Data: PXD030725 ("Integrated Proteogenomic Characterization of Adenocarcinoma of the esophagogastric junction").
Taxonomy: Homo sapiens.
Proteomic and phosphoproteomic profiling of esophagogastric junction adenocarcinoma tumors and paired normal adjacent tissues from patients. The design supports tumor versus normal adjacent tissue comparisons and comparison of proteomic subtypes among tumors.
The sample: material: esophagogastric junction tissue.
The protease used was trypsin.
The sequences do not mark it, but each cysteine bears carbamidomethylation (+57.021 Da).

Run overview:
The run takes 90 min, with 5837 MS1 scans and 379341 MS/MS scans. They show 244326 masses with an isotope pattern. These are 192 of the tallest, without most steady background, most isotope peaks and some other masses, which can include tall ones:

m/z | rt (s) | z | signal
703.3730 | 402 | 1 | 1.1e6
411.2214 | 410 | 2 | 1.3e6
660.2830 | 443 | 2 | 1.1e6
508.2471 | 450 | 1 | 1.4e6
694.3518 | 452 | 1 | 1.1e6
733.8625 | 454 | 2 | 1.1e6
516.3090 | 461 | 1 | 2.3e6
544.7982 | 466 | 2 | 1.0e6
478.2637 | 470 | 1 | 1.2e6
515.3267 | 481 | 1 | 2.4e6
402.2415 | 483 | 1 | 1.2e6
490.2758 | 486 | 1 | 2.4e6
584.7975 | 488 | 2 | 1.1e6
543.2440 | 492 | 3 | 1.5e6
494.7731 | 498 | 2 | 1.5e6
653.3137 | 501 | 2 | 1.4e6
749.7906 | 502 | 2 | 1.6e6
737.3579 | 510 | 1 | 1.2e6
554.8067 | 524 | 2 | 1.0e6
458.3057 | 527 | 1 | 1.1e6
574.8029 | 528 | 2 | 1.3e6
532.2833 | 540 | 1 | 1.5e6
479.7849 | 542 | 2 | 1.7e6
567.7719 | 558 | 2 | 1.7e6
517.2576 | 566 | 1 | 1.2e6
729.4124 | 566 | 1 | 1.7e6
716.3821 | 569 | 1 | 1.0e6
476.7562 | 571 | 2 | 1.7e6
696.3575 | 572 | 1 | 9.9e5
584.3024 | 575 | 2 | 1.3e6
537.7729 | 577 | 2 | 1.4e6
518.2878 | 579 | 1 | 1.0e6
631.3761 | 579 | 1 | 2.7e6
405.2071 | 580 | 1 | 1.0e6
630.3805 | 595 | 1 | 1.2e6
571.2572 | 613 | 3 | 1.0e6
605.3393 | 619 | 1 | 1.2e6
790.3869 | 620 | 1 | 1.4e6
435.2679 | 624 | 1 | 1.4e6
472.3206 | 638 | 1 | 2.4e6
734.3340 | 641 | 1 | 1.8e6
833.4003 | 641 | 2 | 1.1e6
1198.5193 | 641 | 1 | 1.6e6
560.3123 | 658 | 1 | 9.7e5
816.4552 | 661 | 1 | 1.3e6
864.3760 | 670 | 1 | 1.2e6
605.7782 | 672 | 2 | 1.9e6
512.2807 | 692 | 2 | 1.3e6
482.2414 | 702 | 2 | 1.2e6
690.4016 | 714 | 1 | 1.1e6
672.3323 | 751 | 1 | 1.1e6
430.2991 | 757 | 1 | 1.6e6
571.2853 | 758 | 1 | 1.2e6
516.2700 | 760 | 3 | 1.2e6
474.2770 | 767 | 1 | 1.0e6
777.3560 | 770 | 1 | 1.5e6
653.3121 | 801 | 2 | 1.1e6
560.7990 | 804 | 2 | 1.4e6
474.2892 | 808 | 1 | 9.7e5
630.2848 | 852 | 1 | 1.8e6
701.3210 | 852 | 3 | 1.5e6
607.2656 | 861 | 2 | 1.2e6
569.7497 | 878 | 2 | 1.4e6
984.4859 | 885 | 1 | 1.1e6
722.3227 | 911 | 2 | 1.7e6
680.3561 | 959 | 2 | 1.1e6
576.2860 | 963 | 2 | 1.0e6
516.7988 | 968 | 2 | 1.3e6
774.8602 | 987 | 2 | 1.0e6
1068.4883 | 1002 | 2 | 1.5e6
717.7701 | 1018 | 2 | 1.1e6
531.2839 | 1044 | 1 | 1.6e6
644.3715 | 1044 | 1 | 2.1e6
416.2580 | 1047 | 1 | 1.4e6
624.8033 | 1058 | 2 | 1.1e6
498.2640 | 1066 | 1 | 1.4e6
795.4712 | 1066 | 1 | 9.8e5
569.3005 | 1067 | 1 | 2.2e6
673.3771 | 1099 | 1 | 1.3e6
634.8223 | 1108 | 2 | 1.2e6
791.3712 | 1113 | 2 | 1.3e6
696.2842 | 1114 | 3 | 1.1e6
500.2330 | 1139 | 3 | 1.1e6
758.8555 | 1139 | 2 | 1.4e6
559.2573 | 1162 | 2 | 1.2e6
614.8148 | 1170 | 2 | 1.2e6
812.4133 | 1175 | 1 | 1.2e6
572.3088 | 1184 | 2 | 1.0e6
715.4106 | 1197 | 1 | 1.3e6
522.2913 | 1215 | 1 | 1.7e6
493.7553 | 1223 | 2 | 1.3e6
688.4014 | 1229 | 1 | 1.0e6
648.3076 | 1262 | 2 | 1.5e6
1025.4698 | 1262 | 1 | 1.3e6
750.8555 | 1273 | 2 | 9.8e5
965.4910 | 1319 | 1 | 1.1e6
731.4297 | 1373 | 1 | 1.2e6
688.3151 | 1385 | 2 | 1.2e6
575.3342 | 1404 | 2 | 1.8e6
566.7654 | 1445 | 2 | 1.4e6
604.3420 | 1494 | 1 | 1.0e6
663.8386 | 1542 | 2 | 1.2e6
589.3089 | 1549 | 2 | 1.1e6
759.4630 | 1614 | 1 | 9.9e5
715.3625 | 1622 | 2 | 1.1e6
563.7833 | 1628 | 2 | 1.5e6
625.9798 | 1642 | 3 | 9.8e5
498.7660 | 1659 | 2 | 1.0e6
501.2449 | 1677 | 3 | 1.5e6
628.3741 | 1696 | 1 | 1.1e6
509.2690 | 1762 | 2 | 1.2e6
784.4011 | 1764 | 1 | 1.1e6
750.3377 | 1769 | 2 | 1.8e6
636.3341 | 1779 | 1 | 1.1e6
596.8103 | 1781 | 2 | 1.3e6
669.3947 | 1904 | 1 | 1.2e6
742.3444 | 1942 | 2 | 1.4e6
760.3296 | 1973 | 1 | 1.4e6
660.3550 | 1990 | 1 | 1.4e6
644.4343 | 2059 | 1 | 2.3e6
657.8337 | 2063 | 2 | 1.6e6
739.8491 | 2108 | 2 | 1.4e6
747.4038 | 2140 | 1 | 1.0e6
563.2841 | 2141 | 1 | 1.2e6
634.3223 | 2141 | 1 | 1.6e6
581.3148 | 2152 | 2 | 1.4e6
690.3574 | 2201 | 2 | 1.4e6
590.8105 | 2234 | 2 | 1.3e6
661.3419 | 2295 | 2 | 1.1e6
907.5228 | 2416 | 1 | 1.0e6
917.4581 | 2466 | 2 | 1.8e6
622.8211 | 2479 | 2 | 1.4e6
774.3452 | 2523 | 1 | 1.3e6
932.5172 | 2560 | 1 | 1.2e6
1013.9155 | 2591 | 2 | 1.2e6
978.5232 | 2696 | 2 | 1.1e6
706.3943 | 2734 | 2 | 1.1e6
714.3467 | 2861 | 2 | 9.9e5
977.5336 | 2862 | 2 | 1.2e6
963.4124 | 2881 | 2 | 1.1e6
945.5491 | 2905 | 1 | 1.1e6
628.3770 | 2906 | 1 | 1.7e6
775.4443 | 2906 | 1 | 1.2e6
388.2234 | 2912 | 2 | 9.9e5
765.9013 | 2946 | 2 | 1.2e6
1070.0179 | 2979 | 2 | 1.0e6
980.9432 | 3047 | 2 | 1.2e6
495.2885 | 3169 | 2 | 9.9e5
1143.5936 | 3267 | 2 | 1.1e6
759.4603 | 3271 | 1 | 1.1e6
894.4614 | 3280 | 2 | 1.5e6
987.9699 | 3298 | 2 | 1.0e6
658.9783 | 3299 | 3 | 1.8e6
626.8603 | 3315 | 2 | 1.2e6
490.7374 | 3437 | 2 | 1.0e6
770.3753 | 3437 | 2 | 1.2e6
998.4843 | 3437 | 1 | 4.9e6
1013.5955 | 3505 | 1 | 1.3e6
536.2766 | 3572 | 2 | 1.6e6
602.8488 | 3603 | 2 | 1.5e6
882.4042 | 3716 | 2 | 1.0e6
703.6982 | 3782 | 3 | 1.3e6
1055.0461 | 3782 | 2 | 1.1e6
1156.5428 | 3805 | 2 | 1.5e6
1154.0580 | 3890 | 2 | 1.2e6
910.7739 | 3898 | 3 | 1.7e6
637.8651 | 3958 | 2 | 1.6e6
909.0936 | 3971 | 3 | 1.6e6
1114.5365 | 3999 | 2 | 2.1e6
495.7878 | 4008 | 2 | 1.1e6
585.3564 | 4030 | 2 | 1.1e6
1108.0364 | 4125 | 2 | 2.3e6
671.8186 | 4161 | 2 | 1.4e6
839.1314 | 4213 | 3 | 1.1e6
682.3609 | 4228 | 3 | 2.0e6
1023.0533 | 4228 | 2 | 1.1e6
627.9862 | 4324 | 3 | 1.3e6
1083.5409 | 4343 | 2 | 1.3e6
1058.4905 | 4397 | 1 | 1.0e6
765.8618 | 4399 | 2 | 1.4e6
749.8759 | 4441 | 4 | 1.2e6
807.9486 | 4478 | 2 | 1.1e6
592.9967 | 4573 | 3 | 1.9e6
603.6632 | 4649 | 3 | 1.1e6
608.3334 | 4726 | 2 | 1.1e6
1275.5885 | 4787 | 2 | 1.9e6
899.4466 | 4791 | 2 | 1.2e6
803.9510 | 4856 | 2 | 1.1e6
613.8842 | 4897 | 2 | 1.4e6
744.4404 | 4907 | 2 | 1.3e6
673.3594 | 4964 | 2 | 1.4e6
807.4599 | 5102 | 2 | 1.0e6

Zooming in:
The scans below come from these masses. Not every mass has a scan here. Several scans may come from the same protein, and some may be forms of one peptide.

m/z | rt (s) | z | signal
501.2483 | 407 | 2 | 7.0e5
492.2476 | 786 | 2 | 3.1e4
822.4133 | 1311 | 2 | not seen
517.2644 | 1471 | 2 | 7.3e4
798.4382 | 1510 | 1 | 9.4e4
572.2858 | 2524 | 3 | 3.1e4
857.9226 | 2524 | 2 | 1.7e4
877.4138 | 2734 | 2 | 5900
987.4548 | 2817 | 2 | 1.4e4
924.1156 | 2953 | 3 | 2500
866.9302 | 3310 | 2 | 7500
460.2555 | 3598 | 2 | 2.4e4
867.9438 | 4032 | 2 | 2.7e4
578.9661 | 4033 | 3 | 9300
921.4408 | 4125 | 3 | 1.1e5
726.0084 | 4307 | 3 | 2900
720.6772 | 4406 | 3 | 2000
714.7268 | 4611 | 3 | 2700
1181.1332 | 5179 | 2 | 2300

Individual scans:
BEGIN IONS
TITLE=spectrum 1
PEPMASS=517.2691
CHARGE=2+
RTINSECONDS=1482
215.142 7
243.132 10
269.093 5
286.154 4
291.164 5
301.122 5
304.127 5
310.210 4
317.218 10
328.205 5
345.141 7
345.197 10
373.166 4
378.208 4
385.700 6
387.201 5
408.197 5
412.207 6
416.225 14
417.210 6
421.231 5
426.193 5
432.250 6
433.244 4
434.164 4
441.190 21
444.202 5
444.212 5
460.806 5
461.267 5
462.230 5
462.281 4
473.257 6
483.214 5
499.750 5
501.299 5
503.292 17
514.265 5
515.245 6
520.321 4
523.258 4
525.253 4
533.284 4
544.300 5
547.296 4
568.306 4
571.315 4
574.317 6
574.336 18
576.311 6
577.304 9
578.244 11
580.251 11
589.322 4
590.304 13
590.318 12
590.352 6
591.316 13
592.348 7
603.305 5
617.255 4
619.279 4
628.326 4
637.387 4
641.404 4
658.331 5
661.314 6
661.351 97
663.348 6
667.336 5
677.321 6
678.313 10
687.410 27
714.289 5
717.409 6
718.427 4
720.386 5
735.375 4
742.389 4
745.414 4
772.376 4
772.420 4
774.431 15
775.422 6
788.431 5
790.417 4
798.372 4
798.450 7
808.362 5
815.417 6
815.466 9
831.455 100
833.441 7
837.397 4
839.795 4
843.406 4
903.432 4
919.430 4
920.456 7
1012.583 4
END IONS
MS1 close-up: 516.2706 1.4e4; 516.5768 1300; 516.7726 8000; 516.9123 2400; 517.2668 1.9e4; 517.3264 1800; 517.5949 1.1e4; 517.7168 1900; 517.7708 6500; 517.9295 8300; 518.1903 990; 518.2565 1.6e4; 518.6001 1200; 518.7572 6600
Sequence: AMGIAGTDVAK
Conf.: confident, 99%
Peak assignments: y3 at 317.218, y4 at 432.250, y5 at 533.284, y6 at 590.318, y7 at 661.351, y8 at 774.431, y9 at 831.455, y9^2 at 416.225, b9-18 at 798.372, int AGTD at 345.141

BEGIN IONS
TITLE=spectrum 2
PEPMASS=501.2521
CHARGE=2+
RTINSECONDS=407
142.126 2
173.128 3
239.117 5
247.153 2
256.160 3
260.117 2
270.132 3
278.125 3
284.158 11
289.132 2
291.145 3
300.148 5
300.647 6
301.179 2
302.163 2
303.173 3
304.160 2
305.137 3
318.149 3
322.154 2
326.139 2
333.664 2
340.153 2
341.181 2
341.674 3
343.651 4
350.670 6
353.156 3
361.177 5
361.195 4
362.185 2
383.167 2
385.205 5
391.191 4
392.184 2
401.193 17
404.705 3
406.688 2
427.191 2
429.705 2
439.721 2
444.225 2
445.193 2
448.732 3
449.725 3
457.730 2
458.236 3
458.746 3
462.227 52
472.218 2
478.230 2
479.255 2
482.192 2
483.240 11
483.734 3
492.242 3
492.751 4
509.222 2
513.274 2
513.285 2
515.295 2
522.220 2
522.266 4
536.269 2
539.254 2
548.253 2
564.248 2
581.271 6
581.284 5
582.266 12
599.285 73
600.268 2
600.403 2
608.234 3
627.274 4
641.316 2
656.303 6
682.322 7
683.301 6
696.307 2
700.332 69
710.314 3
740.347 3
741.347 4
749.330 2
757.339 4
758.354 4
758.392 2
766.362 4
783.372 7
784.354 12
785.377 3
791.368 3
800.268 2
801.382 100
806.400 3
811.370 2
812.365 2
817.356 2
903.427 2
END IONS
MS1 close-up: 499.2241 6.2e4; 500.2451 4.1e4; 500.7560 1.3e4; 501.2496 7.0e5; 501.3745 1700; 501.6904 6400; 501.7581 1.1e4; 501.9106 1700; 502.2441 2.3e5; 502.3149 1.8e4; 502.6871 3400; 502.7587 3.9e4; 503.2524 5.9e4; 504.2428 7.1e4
Sequence: SLTTHTGER
Conf.: confident, 99%
Peak assignments: y2 at 304.160, y3 at 361.177, y4 at 462.227, y5 at 599.285, y5^2 at 300.148, y6 at 700.332, y6^2 at 350.670, y7 at 801.382, y7^2 at 401.193, y8^2 at 457.730, b3 at 302.163, b6 at 641.316, y4-17 at 445.193, y5-18 at 581.284, y5-17 at 582.266, y5-18^2 at 291.145, y6-18 at 682.322, y6-17 at 683.301, y7-18 at 783.372, y7-17 at 784.354, y7-18^2 at 392.184, y8-18^2 at 448.732, b3-18 at 284.158, b4-18 at 385.205, b5-18 at 522.266, a2 at 173.128, precursor-18^2 at 492.242

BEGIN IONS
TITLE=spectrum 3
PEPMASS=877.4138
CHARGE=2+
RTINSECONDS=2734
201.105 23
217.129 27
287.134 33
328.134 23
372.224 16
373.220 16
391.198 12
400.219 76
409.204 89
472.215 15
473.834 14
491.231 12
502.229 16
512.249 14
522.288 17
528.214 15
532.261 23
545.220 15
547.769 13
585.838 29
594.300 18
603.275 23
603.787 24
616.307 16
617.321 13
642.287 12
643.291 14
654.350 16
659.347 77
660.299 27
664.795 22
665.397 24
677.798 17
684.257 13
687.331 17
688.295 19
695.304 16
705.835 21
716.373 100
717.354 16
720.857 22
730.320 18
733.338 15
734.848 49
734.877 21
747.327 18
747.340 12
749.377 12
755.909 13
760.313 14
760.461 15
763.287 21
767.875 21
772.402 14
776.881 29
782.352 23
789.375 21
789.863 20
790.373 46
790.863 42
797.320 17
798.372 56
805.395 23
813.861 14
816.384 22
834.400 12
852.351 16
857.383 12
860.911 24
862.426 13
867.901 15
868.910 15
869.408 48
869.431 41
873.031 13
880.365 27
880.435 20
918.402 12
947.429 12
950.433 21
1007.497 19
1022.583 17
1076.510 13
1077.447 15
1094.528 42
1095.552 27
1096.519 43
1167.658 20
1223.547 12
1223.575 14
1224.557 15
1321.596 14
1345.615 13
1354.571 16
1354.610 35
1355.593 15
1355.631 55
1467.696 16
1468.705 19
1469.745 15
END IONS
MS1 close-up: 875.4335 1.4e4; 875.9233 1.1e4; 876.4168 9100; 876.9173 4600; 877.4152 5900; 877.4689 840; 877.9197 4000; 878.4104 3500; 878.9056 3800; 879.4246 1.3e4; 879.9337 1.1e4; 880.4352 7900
Sequence: SAQIMESQYGHLFDK
Conf.: confident, 99%
Peak assignments: y3 at 409.204, y4 at 522.288, y5 at 659.347, y6 at 716.373, y8 at 1007.497, y9 at 1094.528, y9^2 at 547.769, y10 at 1223.575, y11 at 1354.610, y11^2 at 677.798, y12 at 1467.696, y13^2 at 798.372, b3 at 287.134, b4 at 400.219, b6 at 660.299, b7 at 747.340, b12 at 1345.615, y3-18 at 391.198, y7-17 at 862.426, y9-18 at 1076.510, y10-18^2 at 603.275, y10-17^2 at 603.787, y13-18^2 at 789.375, y13-17^2 at 789.863, b6-18 at 642.287, b7-17 at 730.320, b8-18 at 857.383, b10-18 at 1077.447, b12-17^2 at 664.795, a4 at 372.224, precursor-17^2 at 868.910, int QIME at 502.229, y12 isotope at 1468.705

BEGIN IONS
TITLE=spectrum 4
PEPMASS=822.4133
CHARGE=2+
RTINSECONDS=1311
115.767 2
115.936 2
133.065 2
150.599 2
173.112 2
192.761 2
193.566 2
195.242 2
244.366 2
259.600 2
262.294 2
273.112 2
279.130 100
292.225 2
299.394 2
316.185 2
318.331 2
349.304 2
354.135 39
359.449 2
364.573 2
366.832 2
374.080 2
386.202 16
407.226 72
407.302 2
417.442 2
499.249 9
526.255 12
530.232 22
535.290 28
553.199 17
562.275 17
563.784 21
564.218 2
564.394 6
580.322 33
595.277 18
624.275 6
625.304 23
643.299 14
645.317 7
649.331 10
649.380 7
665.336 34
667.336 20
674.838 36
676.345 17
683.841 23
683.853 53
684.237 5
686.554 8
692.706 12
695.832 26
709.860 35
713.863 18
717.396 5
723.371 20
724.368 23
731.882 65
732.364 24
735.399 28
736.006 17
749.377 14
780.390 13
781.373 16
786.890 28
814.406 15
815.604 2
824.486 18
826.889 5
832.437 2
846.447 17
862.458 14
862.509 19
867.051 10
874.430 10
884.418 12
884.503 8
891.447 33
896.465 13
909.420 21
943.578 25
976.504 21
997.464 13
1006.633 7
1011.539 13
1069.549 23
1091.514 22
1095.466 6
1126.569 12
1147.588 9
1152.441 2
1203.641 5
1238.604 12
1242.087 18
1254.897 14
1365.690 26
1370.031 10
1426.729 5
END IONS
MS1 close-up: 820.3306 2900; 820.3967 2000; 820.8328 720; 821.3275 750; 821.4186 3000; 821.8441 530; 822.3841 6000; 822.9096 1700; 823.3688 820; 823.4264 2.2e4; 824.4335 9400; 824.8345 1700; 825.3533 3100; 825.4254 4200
Sequence: AFHSSLHESIQKPY
Conf.: fairly confident, 90%
Peak assignments: y2 at 279.130, y3 at 407.226, y4 at 535.290, y6 at 735.399, y13^2 at 786.890, b5 at 530.232, b7 at 780.390, b8 at 909.420, b12 at 1365.690, b13^2 at 731.882, y6-18 at 717.396, y7-18 at 846.447, b6-18 at 625.304, b10-18 at 1091.514, b12-17^2 at 674.838, b13-17^2 at 723.371

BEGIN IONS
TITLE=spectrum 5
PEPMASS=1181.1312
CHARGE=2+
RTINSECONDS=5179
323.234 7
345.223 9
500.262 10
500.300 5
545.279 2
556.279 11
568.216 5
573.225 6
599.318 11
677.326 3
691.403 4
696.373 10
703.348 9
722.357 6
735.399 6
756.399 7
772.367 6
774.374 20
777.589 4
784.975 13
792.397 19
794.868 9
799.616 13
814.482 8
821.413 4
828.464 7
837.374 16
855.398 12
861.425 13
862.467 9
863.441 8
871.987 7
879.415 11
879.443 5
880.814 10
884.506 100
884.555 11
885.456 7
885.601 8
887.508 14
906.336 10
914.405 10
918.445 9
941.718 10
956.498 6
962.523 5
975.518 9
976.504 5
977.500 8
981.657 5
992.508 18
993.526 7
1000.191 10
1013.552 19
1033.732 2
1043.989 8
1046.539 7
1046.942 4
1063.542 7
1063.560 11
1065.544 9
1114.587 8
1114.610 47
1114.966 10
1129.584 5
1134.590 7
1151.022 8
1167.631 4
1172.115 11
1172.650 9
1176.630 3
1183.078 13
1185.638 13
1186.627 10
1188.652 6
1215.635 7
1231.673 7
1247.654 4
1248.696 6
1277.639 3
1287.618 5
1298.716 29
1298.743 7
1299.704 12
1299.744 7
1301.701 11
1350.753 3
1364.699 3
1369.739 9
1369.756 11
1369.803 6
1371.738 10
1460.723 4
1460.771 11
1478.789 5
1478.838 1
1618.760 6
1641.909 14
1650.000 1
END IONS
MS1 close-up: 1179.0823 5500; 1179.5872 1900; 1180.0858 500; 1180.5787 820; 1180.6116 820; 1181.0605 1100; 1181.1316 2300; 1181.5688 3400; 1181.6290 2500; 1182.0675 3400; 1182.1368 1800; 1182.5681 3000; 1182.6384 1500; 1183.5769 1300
Sequence: LIMDTFASLALATEPPTESLLK
Conf.: fairly confident, 90%
Peak assignments: y8 at 884.506, y9 at 1013.552, y10 at 1114.610, y11 at 1185.638, y12 at 1298.716, y13 at 1369.756, b7 at 792.397, b8 at 879.415, b9 at 992.508, b10 at 1063.542, b11 at 1176.630, b12 at 1247.654, y11-18 at 1167.631, y19-18^2 at 993.526, b5-18 at 556.279, b6-18 at 703.348, b7-18 at 774.374, b8-18 at 861.425, precursor-18^2 at 1172.115

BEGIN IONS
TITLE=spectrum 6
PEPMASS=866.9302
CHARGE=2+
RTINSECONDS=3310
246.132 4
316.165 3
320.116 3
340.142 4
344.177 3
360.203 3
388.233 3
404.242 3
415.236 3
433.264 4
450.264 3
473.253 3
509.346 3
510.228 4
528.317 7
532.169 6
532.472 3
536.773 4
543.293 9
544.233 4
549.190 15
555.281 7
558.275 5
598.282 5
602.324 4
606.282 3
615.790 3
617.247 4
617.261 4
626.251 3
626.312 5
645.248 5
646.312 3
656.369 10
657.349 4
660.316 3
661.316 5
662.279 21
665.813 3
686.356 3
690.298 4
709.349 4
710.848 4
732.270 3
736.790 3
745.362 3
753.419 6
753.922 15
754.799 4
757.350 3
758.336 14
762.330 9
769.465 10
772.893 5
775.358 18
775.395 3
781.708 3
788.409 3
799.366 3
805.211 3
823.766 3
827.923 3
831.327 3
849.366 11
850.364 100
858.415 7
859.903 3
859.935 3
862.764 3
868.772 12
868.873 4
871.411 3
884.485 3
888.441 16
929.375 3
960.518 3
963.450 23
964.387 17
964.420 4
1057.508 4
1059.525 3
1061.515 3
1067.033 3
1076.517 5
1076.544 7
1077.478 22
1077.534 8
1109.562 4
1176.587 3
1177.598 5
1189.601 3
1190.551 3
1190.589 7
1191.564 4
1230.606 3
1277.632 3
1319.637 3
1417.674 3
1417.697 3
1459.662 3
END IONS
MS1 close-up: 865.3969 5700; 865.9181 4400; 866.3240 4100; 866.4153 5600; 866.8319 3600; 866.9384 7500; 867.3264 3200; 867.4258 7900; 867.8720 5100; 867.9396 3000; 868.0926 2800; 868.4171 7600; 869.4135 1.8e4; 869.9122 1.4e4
Sequence: LMAVQLLDSSNQEER
Conf.: confident, 99%
Peak assignments: y6 at 762.330, y7 at 849.366, y8 at 964.387, y9 at 1077.478, y10 at 1190.551, y12 at 1417.697, y12^2 at 709.349, b3 at 316.165, b4 at 415.236, b5 at 543.293, b6 at 656.369, b7 at 769.465, b8 at 884.485, y4-17 at 544.233, precursor-17^2 at 858.415, y10 isotope at 1191.564

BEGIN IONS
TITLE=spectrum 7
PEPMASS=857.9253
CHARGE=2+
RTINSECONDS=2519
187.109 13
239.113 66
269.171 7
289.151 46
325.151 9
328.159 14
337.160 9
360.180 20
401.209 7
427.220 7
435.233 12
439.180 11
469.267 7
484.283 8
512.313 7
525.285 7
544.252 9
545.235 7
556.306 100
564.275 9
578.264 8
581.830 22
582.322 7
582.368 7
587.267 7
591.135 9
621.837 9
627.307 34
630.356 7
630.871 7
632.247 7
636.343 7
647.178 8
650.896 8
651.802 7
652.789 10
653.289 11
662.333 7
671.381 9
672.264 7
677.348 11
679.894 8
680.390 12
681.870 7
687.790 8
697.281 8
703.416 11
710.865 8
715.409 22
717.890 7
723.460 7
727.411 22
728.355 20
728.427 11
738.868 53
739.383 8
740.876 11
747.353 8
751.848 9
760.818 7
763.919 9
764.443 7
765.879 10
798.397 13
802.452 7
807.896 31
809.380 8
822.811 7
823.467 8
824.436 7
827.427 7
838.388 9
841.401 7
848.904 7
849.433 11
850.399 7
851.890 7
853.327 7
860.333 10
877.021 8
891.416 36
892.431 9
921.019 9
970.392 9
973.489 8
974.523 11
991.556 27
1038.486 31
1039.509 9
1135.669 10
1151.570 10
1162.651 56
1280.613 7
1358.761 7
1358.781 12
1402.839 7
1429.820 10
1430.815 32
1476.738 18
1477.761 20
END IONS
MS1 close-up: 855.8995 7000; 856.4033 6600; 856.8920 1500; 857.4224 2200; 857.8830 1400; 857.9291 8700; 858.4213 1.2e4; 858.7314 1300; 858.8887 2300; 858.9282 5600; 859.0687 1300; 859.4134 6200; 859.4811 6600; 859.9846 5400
Sequence: THPVEIFYTPEPER
Conf.: confident, 99%
Peak assignments: y3 at 401.209, y5 at 627.307, y6 at 728.355, y7 at 891.416, y8 at 1038.486, y9 at 1151.570, y10 at 1280.613, y12 at 1476.738, y12^2 at 738.868, b2 at 239.113, b4 at 435.233, b5 at 564.275, y13-18^2 at 798.397

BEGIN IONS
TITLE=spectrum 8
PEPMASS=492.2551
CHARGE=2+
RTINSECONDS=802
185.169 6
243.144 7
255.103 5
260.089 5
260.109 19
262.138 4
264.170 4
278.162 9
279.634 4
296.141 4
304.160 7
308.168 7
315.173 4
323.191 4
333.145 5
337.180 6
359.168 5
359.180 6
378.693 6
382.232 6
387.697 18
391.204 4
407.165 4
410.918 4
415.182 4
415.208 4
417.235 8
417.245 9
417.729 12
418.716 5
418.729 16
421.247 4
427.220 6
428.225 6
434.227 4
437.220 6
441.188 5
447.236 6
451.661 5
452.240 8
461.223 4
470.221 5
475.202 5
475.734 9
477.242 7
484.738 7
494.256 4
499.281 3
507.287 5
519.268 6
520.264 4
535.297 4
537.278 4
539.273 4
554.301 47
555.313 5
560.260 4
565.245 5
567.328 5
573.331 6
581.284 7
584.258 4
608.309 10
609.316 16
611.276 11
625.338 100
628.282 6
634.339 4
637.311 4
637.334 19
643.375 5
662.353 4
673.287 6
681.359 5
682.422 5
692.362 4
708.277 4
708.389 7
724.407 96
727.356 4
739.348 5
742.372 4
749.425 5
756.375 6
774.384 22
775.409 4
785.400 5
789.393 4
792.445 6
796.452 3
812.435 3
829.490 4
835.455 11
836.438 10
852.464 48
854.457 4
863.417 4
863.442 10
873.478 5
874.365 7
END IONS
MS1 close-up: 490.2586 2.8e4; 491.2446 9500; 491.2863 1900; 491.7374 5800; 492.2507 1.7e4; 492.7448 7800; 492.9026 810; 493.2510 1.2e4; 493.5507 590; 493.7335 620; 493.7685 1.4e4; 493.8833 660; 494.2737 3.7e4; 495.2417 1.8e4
Sequence: MQVAHLER
Conf.: confident, 99%
Peak assignments: y2 at 304.160, y3 at 417.245, y4 at 554.301, y5 at 625.338, y6 at 724.407, y7 at 852.464, y4-17 at 537.278, y5-17 at 608.309, y7-18^2 at 417.729, int VAH at 308.168

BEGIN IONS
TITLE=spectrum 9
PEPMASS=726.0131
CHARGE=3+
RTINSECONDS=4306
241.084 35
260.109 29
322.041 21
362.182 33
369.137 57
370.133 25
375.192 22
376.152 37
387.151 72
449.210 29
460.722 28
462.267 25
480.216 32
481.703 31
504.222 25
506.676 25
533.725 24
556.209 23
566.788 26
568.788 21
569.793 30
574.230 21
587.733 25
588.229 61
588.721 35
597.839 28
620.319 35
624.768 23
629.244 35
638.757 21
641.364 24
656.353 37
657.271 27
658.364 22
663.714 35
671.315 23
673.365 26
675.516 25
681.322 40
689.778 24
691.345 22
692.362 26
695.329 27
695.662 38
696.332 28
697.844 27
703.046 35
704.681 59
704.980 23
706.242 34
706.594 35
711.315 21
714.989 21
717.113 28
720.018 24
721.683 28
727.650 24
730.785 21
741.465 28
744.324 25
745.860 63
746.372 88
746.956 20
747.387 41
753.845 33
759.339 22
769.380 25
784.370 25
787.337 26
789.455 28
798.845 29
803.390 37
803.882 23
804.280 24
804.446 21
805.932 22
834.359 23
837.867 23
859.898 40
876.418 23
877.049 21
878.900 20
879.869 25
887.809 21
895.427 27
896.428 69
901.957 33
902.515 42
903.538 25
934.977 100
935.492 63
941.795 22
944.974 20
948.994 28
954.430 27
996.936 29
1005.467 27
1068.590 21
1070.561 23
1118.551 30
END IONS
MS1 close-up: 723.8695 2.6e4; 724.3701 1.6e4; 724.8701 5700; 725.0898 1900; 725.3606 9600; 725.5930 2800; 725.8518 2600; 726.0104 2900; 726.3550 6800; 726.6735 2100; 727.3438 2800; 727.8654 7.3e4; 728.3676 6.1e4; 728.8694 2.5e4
Sequence: M[+15.9949]CNFHHQGFVDAITELLK
Conf.: fairly confident, 90%
Peak assignments: y8 at 902.515, y14^2 at 804.446, y16^2 at 934.977, b5 at 706.242, b9^2 at 588.229, b12^2 at 730.785, b13^2 at 787.337, b14^2 at 837.867, y12-18^2 at 658.364, b10-17^2 at 629.244, precursor-64^3 at 704.681, precursor-18^3 at 720.018

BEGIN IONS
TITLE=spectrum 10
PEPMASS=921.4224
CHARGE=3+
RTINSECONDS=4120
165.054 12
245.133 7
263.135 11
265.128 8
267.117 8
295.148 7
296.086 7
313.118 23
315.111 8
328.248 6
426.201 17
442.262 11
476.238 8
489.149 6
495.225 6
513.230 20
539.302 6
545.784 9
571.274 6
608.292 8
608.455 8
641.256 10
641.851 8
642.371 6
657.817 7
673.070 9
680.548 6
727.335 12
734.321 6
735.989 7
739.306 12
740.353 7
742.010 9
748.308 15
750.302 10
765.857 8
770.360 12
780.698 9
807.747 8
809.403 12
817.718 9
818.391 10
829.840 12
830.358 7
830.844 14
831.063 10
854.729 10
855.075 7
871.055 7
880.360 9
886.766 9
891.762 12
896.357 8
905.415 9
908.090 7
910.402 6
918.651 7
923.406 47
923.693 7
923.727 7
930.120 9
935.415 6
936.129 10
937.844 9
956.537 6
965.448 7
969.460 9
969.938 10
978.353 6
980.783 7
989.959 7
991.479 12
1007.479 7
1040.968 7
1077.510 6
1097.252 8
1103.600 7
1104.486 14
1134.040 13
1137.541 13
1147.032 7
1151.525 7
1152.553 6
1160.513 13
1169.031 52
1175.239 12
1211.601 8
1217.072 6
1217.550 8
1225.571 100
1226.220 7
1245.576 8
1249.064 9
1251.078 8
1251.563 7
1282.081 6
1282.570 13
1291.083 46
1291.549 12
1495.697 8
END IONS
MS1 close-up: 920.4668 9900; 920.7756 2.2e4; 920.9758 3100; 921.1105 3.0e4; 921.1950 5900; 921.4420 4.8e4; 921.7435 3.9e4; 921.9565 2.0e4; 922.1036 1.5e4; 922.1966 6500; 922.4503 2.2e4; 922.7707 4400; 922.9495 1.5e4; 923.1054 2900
Sequence: VYYSPGPKDEDEDYIVDHTIIMY
Conf.: confident, 99%
Peak assignments: y2 at 313.118, y8 at 991.479, b2 at 263.135, b3 at 426.201, b4 at 513.230, b9 at 1007.479, b11 at 1251.563, b13^2 at 748.308, b14^2 at 829.840, b20^2 at 1169.031, b21^2 at 1225.571, b22^2 at 1291.083, b2-18 at 245.133, b4-18 at 495.225, b13-18^2 at 739.306, b20-17^2 at 1160.513, b21-17^2 at 1217.072, b22-18^2 at 1282.081, b22-17^2 at 1282.570

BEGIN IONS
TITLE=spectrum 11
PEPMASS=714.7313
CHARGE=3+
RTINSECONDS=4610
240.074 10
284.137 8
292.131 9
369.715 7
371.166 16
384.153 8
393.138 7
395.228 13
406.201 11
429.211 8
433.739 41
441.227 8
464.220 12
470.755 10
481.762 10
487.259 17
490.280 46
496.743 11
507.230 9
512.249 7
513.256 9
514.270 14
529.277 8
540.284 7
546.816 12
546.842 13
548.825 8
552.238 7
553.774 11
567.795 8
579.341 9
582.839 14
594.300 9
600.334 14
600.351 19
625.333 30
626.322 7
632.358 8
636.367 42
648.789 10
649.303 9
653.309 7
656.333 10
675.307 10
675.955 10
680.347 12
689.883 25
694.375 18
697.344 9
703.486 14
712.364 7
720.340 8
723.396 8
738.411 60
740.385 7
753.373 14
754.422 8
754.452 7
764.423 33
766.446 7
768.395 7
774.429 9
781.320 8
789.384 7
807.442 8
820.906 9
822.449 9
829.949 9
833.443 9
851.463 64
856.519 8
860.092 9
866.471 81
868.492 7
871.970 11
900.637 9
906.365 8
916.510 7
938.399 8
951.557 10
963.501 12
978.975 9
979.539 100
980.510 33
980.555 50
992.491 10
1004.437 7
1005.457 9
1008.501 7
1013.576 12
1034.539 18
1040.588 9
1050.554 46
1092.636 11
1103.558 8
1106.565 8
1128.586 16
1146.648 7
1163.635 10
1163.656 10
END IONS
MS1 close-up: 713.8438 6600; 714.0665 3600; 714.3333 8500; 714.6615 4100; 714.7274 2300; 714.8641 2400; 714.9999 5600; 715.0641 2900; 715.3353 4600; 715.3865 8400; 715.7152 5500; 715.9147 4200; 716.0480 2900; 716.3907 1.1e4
Sequence: RPEEIIQILAQSQGAITFK
Conf.: confident, 99%
Peak assignments: y3 at 395.228, y5 at 579.341, y6 at 636.367, y7 at 764.423, y8 at 851.463, y10 at 1050.554, y11 at 1163.635, b4 at 512.249, b5 at 625.333, b6 at 738.411, b6^2 at 369.715, b7 at 866.471, b7^2 at 433.739, b8 at 979.539, b8^2 at 490.280, b9 at 1092.636, b9^2 at 546.816, b10 at 1163.656, b12^2 at 689.883, y8-18 at 833.443, y13-17^2 at 694.375, b8-17^2 at 481.762, b10-17 at 1146.648, b17-17^2 at 916.510, a8 at 951.557

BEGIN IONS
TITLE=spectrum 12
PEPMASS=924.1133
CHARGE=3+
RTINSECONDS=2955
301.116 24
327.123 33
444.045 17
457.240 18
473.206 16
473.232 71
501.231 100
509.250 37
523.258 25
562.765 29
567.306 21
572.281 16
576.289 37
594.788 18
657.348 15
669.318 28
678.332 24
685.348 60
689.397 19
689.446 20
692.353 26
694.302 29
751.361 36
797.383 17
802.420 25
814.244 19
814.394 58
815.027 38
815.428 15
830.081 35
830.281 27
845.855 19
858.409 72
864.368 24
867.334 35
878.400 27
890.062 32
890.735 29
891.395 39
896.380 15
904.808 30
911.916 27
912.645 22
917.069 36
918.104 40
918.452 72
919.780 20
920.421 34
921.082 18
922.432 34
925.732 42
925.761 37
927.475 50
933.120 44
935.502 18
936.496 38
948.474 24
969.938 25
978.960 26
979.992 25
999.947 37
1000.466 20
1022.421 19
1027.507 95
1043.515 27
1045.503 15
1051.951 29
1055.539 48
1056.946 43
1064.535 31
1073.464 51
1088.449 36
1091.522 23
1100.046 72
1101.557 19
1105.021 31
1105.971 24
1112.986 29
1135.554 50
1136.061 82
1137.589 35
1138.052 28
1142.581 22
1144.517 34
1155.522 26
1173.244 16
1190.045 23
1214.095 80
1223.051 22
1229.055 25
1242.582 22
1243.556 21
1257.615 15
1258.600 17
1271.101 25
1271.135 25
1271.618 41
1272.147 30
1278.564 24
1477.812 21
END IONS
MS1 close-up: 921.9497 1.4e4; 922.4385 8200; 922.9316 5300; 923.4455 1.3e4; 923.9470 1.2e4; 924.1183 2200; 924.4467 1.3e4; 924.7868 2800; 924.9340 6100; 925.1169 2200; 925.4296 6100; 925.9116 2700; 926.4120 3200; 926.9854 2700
Sequence: TQDGVALEIQPLNSQEGIDNEEKDK
Conf.: fairly confident, 90%
Peak assignments: y15^2 at 858.409, y16^2 at 922.432, y17^2 at 978.960, y18^2 at 1043.515, y19^2 at 1100.046, y20^2 at 1135.554, y23^2 at 1271.135, b5 at 501.231, b7 at 685.348, b8 at 814.394, b9 at 927.475, b10 at 1055.539, y19-17^2 at 1091.522, b8-17 at 797.383, a5 at 473.232, precursor-18^3 at 918.104, precursor-17^3 at 918.452, int QDG at 301.116, int PLNSQE at 669.318, y20^2 isotope at 1136.061

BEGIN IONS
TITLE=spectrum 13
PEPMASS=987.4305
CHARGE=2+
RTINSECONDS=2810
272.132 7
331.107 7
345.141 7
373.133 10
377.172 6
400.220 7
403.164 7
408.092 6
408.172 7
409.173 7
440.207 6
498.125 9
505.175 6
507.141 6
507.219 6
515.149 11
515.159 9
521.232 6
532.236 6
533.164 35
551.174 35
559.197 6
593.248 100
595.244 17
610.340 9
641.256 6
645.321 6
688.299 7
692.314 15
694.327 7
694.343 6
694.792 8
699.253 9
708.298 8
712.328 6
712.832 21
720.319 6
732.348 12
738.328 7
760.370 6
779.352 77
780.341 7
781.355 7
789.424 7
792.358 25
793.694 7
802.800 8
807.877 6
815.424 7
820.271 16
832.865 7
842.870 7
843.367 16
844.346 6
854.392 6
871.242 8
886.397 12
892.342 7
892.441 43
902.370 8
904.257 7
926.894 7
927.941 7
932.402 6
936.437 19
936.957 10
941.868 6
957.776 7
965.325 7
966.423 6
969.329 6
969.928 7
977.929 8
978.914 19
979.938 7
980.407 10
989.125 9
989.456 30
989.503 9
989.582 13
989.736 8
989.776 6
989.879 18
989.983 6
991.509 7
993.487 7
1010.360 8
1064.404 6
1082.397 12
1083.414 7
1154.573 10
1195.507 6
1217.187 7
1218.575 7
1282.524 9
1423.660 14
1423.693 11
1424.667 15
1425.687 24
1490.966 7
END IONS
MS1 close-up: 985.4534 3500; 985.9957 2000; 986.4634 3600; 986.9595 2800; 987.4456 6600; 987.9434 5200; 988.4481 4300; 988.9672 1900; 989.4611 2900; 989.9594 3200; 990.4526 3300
Sequence: DSSTCPGDYVLSVSEN[+0.9840]SR
Conf.: fairly confident, 95%
Peak assignments: y3 at 377.172, y5 at 593.248, y6 at 692.314, y7 at 779.352, y8 at 892.441, y9 at 991.509, y10 at 1154.573, y13 at 1423.660, y13^2 at 712.328, y14^2 at 792.358, y15^2 at 842.870, y16^2 at 886.397, b5 at 551.174, b8 at 820.271, b10 at 1082.397, b11 at 1195.507, b12 at 1282.524, b4-18 at 373.133, b5-18 at 533.164, b9-18 at 965.325, b10-18 at 1064.404, precursor-17^2 at 978.914, int PGDYV at 532.236, int PGDYVL at 645.321, y13 isotope at 1424.667

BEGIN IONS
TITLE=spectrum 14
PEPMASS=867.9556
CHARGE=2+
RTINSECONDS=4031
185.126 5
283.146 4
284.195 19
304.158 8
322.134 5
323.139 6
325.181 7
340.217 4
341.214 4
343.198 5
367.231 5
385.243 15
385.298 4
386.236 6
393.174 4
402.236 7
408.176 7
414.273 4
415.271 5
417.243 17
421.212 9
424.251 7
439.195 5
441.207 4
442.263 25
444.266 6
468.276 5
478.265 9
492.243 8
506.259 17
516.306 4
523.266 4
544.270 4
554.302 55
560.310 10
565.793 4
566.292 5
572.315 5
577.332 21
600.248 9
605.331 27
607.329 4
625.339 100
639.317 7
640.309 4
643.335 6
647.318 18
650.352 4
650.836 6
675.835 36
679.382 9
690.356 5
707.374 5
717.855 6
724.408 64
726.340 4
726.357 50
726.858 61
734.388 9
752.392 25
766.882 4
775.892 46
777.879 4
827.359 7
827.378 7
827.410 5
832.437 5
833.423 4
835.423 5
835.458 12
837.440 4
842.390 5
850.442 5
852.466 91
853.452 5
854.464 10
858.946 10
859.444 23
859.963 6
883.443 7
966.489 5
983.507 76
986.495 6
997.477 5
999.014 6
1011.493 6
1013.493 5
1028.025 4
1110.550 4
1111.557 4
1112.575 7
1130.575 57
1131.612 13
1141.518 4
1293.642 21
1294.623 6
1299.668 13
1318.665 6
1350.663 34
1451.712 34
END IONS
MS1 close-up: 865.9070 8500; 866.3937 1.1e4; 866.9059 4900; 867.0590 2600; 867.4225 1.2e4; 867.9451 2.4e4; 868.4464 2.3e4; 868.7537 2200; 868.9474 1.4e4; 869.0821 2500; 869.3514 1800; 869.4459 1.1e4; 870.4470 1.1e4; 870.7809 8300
Relative to scan 8, this peptide measures about 751.40 Da heavier. Shared peaks include that scan's y2, y3, y4, y5, y6 and y7.
Sequence: ALVTGYFMQVAHLER
Conf.: confident, 99%
Peak assignments: y2 at 304.158, y3 at 417.243, y4 at 554.302, y5 at 625.339, y6 at 724.408, y7 at 852.466, y8 at 983.507, y9 at 1130.575, y9^2 at 565.793, y10 at 1293.642, y10^2 at 647.318, y11 at 1350.663, y11^2 at 675.835, y12 at 1451.712, y12^2 at 726.357, y13^2 at 775.892, y14^2 at 832.437, b2 at 185.126, b3 at 284.195, b4 at 385.243, b5 at 442.263, b6 at 605.331, b7 at 752.392, b8 at 883.443, b9 at 1011.493, b10 at 1110.550, b12 at 1318.665, y5-18 at 607.329, y6-17 at 707.374, y7-17 at 835.458, y8-17 at 966.489, y9-18 at 1112.575, y12-17^2 at 717.855, y13-18^2 at 766.882, b4-18 at 367.231, b5-18 at 424.251, b7-18 at 734.388, b12-18^2 at 650.836, a5 at 414.273, a6 at 577.332, precursor-18^2 at 858.946, precursor-17^2 at 859.444, y12^2 isotope at 726.858, b10 isotope at 1111.557

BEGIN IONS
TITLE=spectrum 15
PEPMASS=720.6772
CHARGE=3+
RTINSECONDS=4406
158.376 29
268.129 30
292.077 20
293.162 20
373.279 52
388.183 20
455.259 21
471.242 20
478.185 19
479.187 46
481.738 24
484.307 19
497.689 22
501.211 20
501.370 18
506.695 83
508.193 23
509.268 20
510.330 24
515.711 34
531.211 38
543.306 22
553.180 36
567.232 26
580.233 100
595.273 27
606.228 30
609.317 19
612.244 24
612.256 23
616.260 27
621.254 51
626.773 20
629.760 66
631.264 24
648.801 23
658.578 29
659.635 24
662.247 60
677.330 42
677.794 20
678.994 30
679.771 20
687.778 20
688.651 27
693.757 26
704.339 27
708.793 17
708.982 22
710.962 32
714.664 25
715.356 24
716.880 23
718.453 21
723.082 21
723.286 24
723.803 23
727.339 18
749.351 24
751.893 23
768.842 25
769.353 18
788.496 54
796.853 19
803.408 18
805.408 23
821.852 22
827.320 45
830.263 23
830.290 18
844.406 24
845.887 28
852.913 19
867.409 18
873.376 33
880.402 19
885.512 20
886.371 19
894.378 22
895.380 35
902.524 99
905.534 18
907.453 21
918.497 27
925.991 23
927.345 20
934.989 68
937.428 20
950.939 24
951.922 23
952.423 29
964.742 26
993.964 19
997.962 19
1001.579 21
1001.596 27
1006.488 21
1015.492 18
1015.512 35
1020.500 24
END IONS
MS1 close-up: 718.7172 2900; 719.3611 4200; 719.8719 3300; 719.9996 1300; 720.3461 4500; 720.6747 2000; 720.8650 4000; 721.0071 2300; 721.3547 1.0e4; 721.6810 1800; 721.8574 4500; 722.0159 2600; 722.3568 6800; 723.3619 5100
Relative to scan 9, the neutral mass is about 16.01 Da lighter. The peaks in common include that scan's y8 and y16^2. Shifted by that mass, divided by the ion's charge: that scan's b9^2 to 580.233.
Sequence: MCNFHHQGFVDAITELLK
Conf.: confident, 99%
Peak assignments: y3 at 373.279, y8 at 902.524, y9 at 1001.596, y16^2 at 934.989, b2 at 292.077, b4 at 553.180, b6 at 827.320, b7^2 at 478.185, b8^2 at 506.695, b9^2 at 580.233, b10^2 at 629.760, b15^2 at 894.378, b16^2 at 950.939, y4-18 at 484.307, y16-18^2 at 925.991, y17-17^2 at 1006.488, b8-18^2 at 497.689, b10-17^2 at 621.254

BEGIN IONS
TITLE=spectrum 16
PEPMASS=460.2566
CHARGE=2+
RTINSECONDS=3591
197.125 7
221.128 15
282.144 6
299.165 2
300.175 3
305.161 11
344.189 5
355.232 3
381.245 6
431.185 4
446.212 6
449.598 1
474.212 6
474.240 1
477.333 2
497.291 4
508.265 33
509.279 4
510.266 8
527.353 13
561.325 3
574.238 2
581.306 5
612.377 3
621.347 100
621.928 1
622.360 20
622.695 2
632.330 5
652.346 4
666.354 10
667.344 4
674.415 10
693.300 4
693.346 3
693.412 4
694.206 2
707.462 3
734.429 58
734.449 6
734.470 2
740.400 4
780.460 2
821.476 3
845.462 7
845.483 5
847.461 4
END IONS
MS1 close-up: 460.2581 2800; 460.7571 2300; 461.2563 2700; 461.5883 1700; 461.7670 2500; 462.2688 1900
Sequence: GQILWFR
Conf.: tentative, 50%
Peak assignments: y3 at 508.265, y4 at 621.347, y5 at 734.429, y2-17 at 305.161, y6-17 at 845.462, b3-17 at 282.144, b5-17 at 581.306, int QIL at 355.232

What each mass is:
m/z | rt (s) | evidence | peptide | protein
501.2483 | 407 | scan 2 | SLTTHTGER | SCO1
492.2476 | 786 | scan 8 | MQVAHLER | DHX15
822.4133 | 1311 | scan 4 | AFHSSLHESIQKPY | ATP2B4
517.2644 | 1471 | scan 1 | AMGIAGTDVAK | ATP2B4 (or a close relative)
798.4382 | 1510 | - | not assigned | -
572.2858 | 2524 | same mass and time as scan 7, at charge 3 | THPVEIFYTPEPER | DHX15
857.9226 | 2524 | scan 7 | THPVEIFYTPEPER | DHX15
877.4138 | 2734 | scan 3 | SAQIMESQYGHLFDK | MPP7
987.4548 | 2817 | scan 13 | DSSTCPGDYVLSVSEN[+0.9840]SR | CRKL
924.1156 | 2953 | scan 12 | TQDGVALEIQPLNSQEGIDNEEKDK | ATP2B4
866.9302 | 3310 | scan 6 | LMAVQLLDSSNQEER | ITIH4
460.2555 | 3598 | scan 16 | GQILWFR (uncertain) | ATP2B4 (or a close relative), if the peptide is right
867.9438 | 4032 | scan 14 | ALVTGYFMQVAHLER | DHX15
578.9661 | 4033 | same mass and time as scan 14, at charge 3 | ALVTGYFMQVAHLER | DHX15
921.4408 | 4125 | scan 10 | VYYSPGPKDEDEDYIVDHTIIMY | SCO1
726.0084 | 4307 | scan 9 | M[+15.9949]CNFHHQGFVDAITELLK | EXOC6
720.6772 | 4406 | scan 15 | MCNFHHQGFVDAITELLK | EXOC6
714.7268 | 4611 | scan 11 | RPEEIIQILAQSQGAITFK | MPP7
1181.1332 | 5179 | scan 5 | LIMDTFASLALATEPPTESLLK | ATP2B4

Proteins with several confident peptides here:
- Scans 1, 4, 5 and 12: 4 peptides of Plasma membrane calcium-transporting ATPase 4 (ATP2B4, P23634). These scans cover residues 315-339, 801-811, 880-901 and 1145-1158 of its 1241 residues. 1 of the peptides could also come from a close relative. Scan 16 may belong here too.
- Scans 2 and 10: 2 peptides of Protein SCO1 homolog, mitochondrial (SCO1, O75880). These scans cover residues 141-149 and 243-265 of its 301 residues.
- Scans 3 and 11: 2 peptides of MAGUK p55 subfamily member 7 (MPP7, Q5T2T1). These scans cover residues 197-215 and 527-541 of its 576 residues.
- Scans 7, 8 and 14: 3 peptides of ATP-dependent RNA helicase DHX15 (DHX15, O43143). These scans cover residues 316-329 and 692-706 of its 795 residues.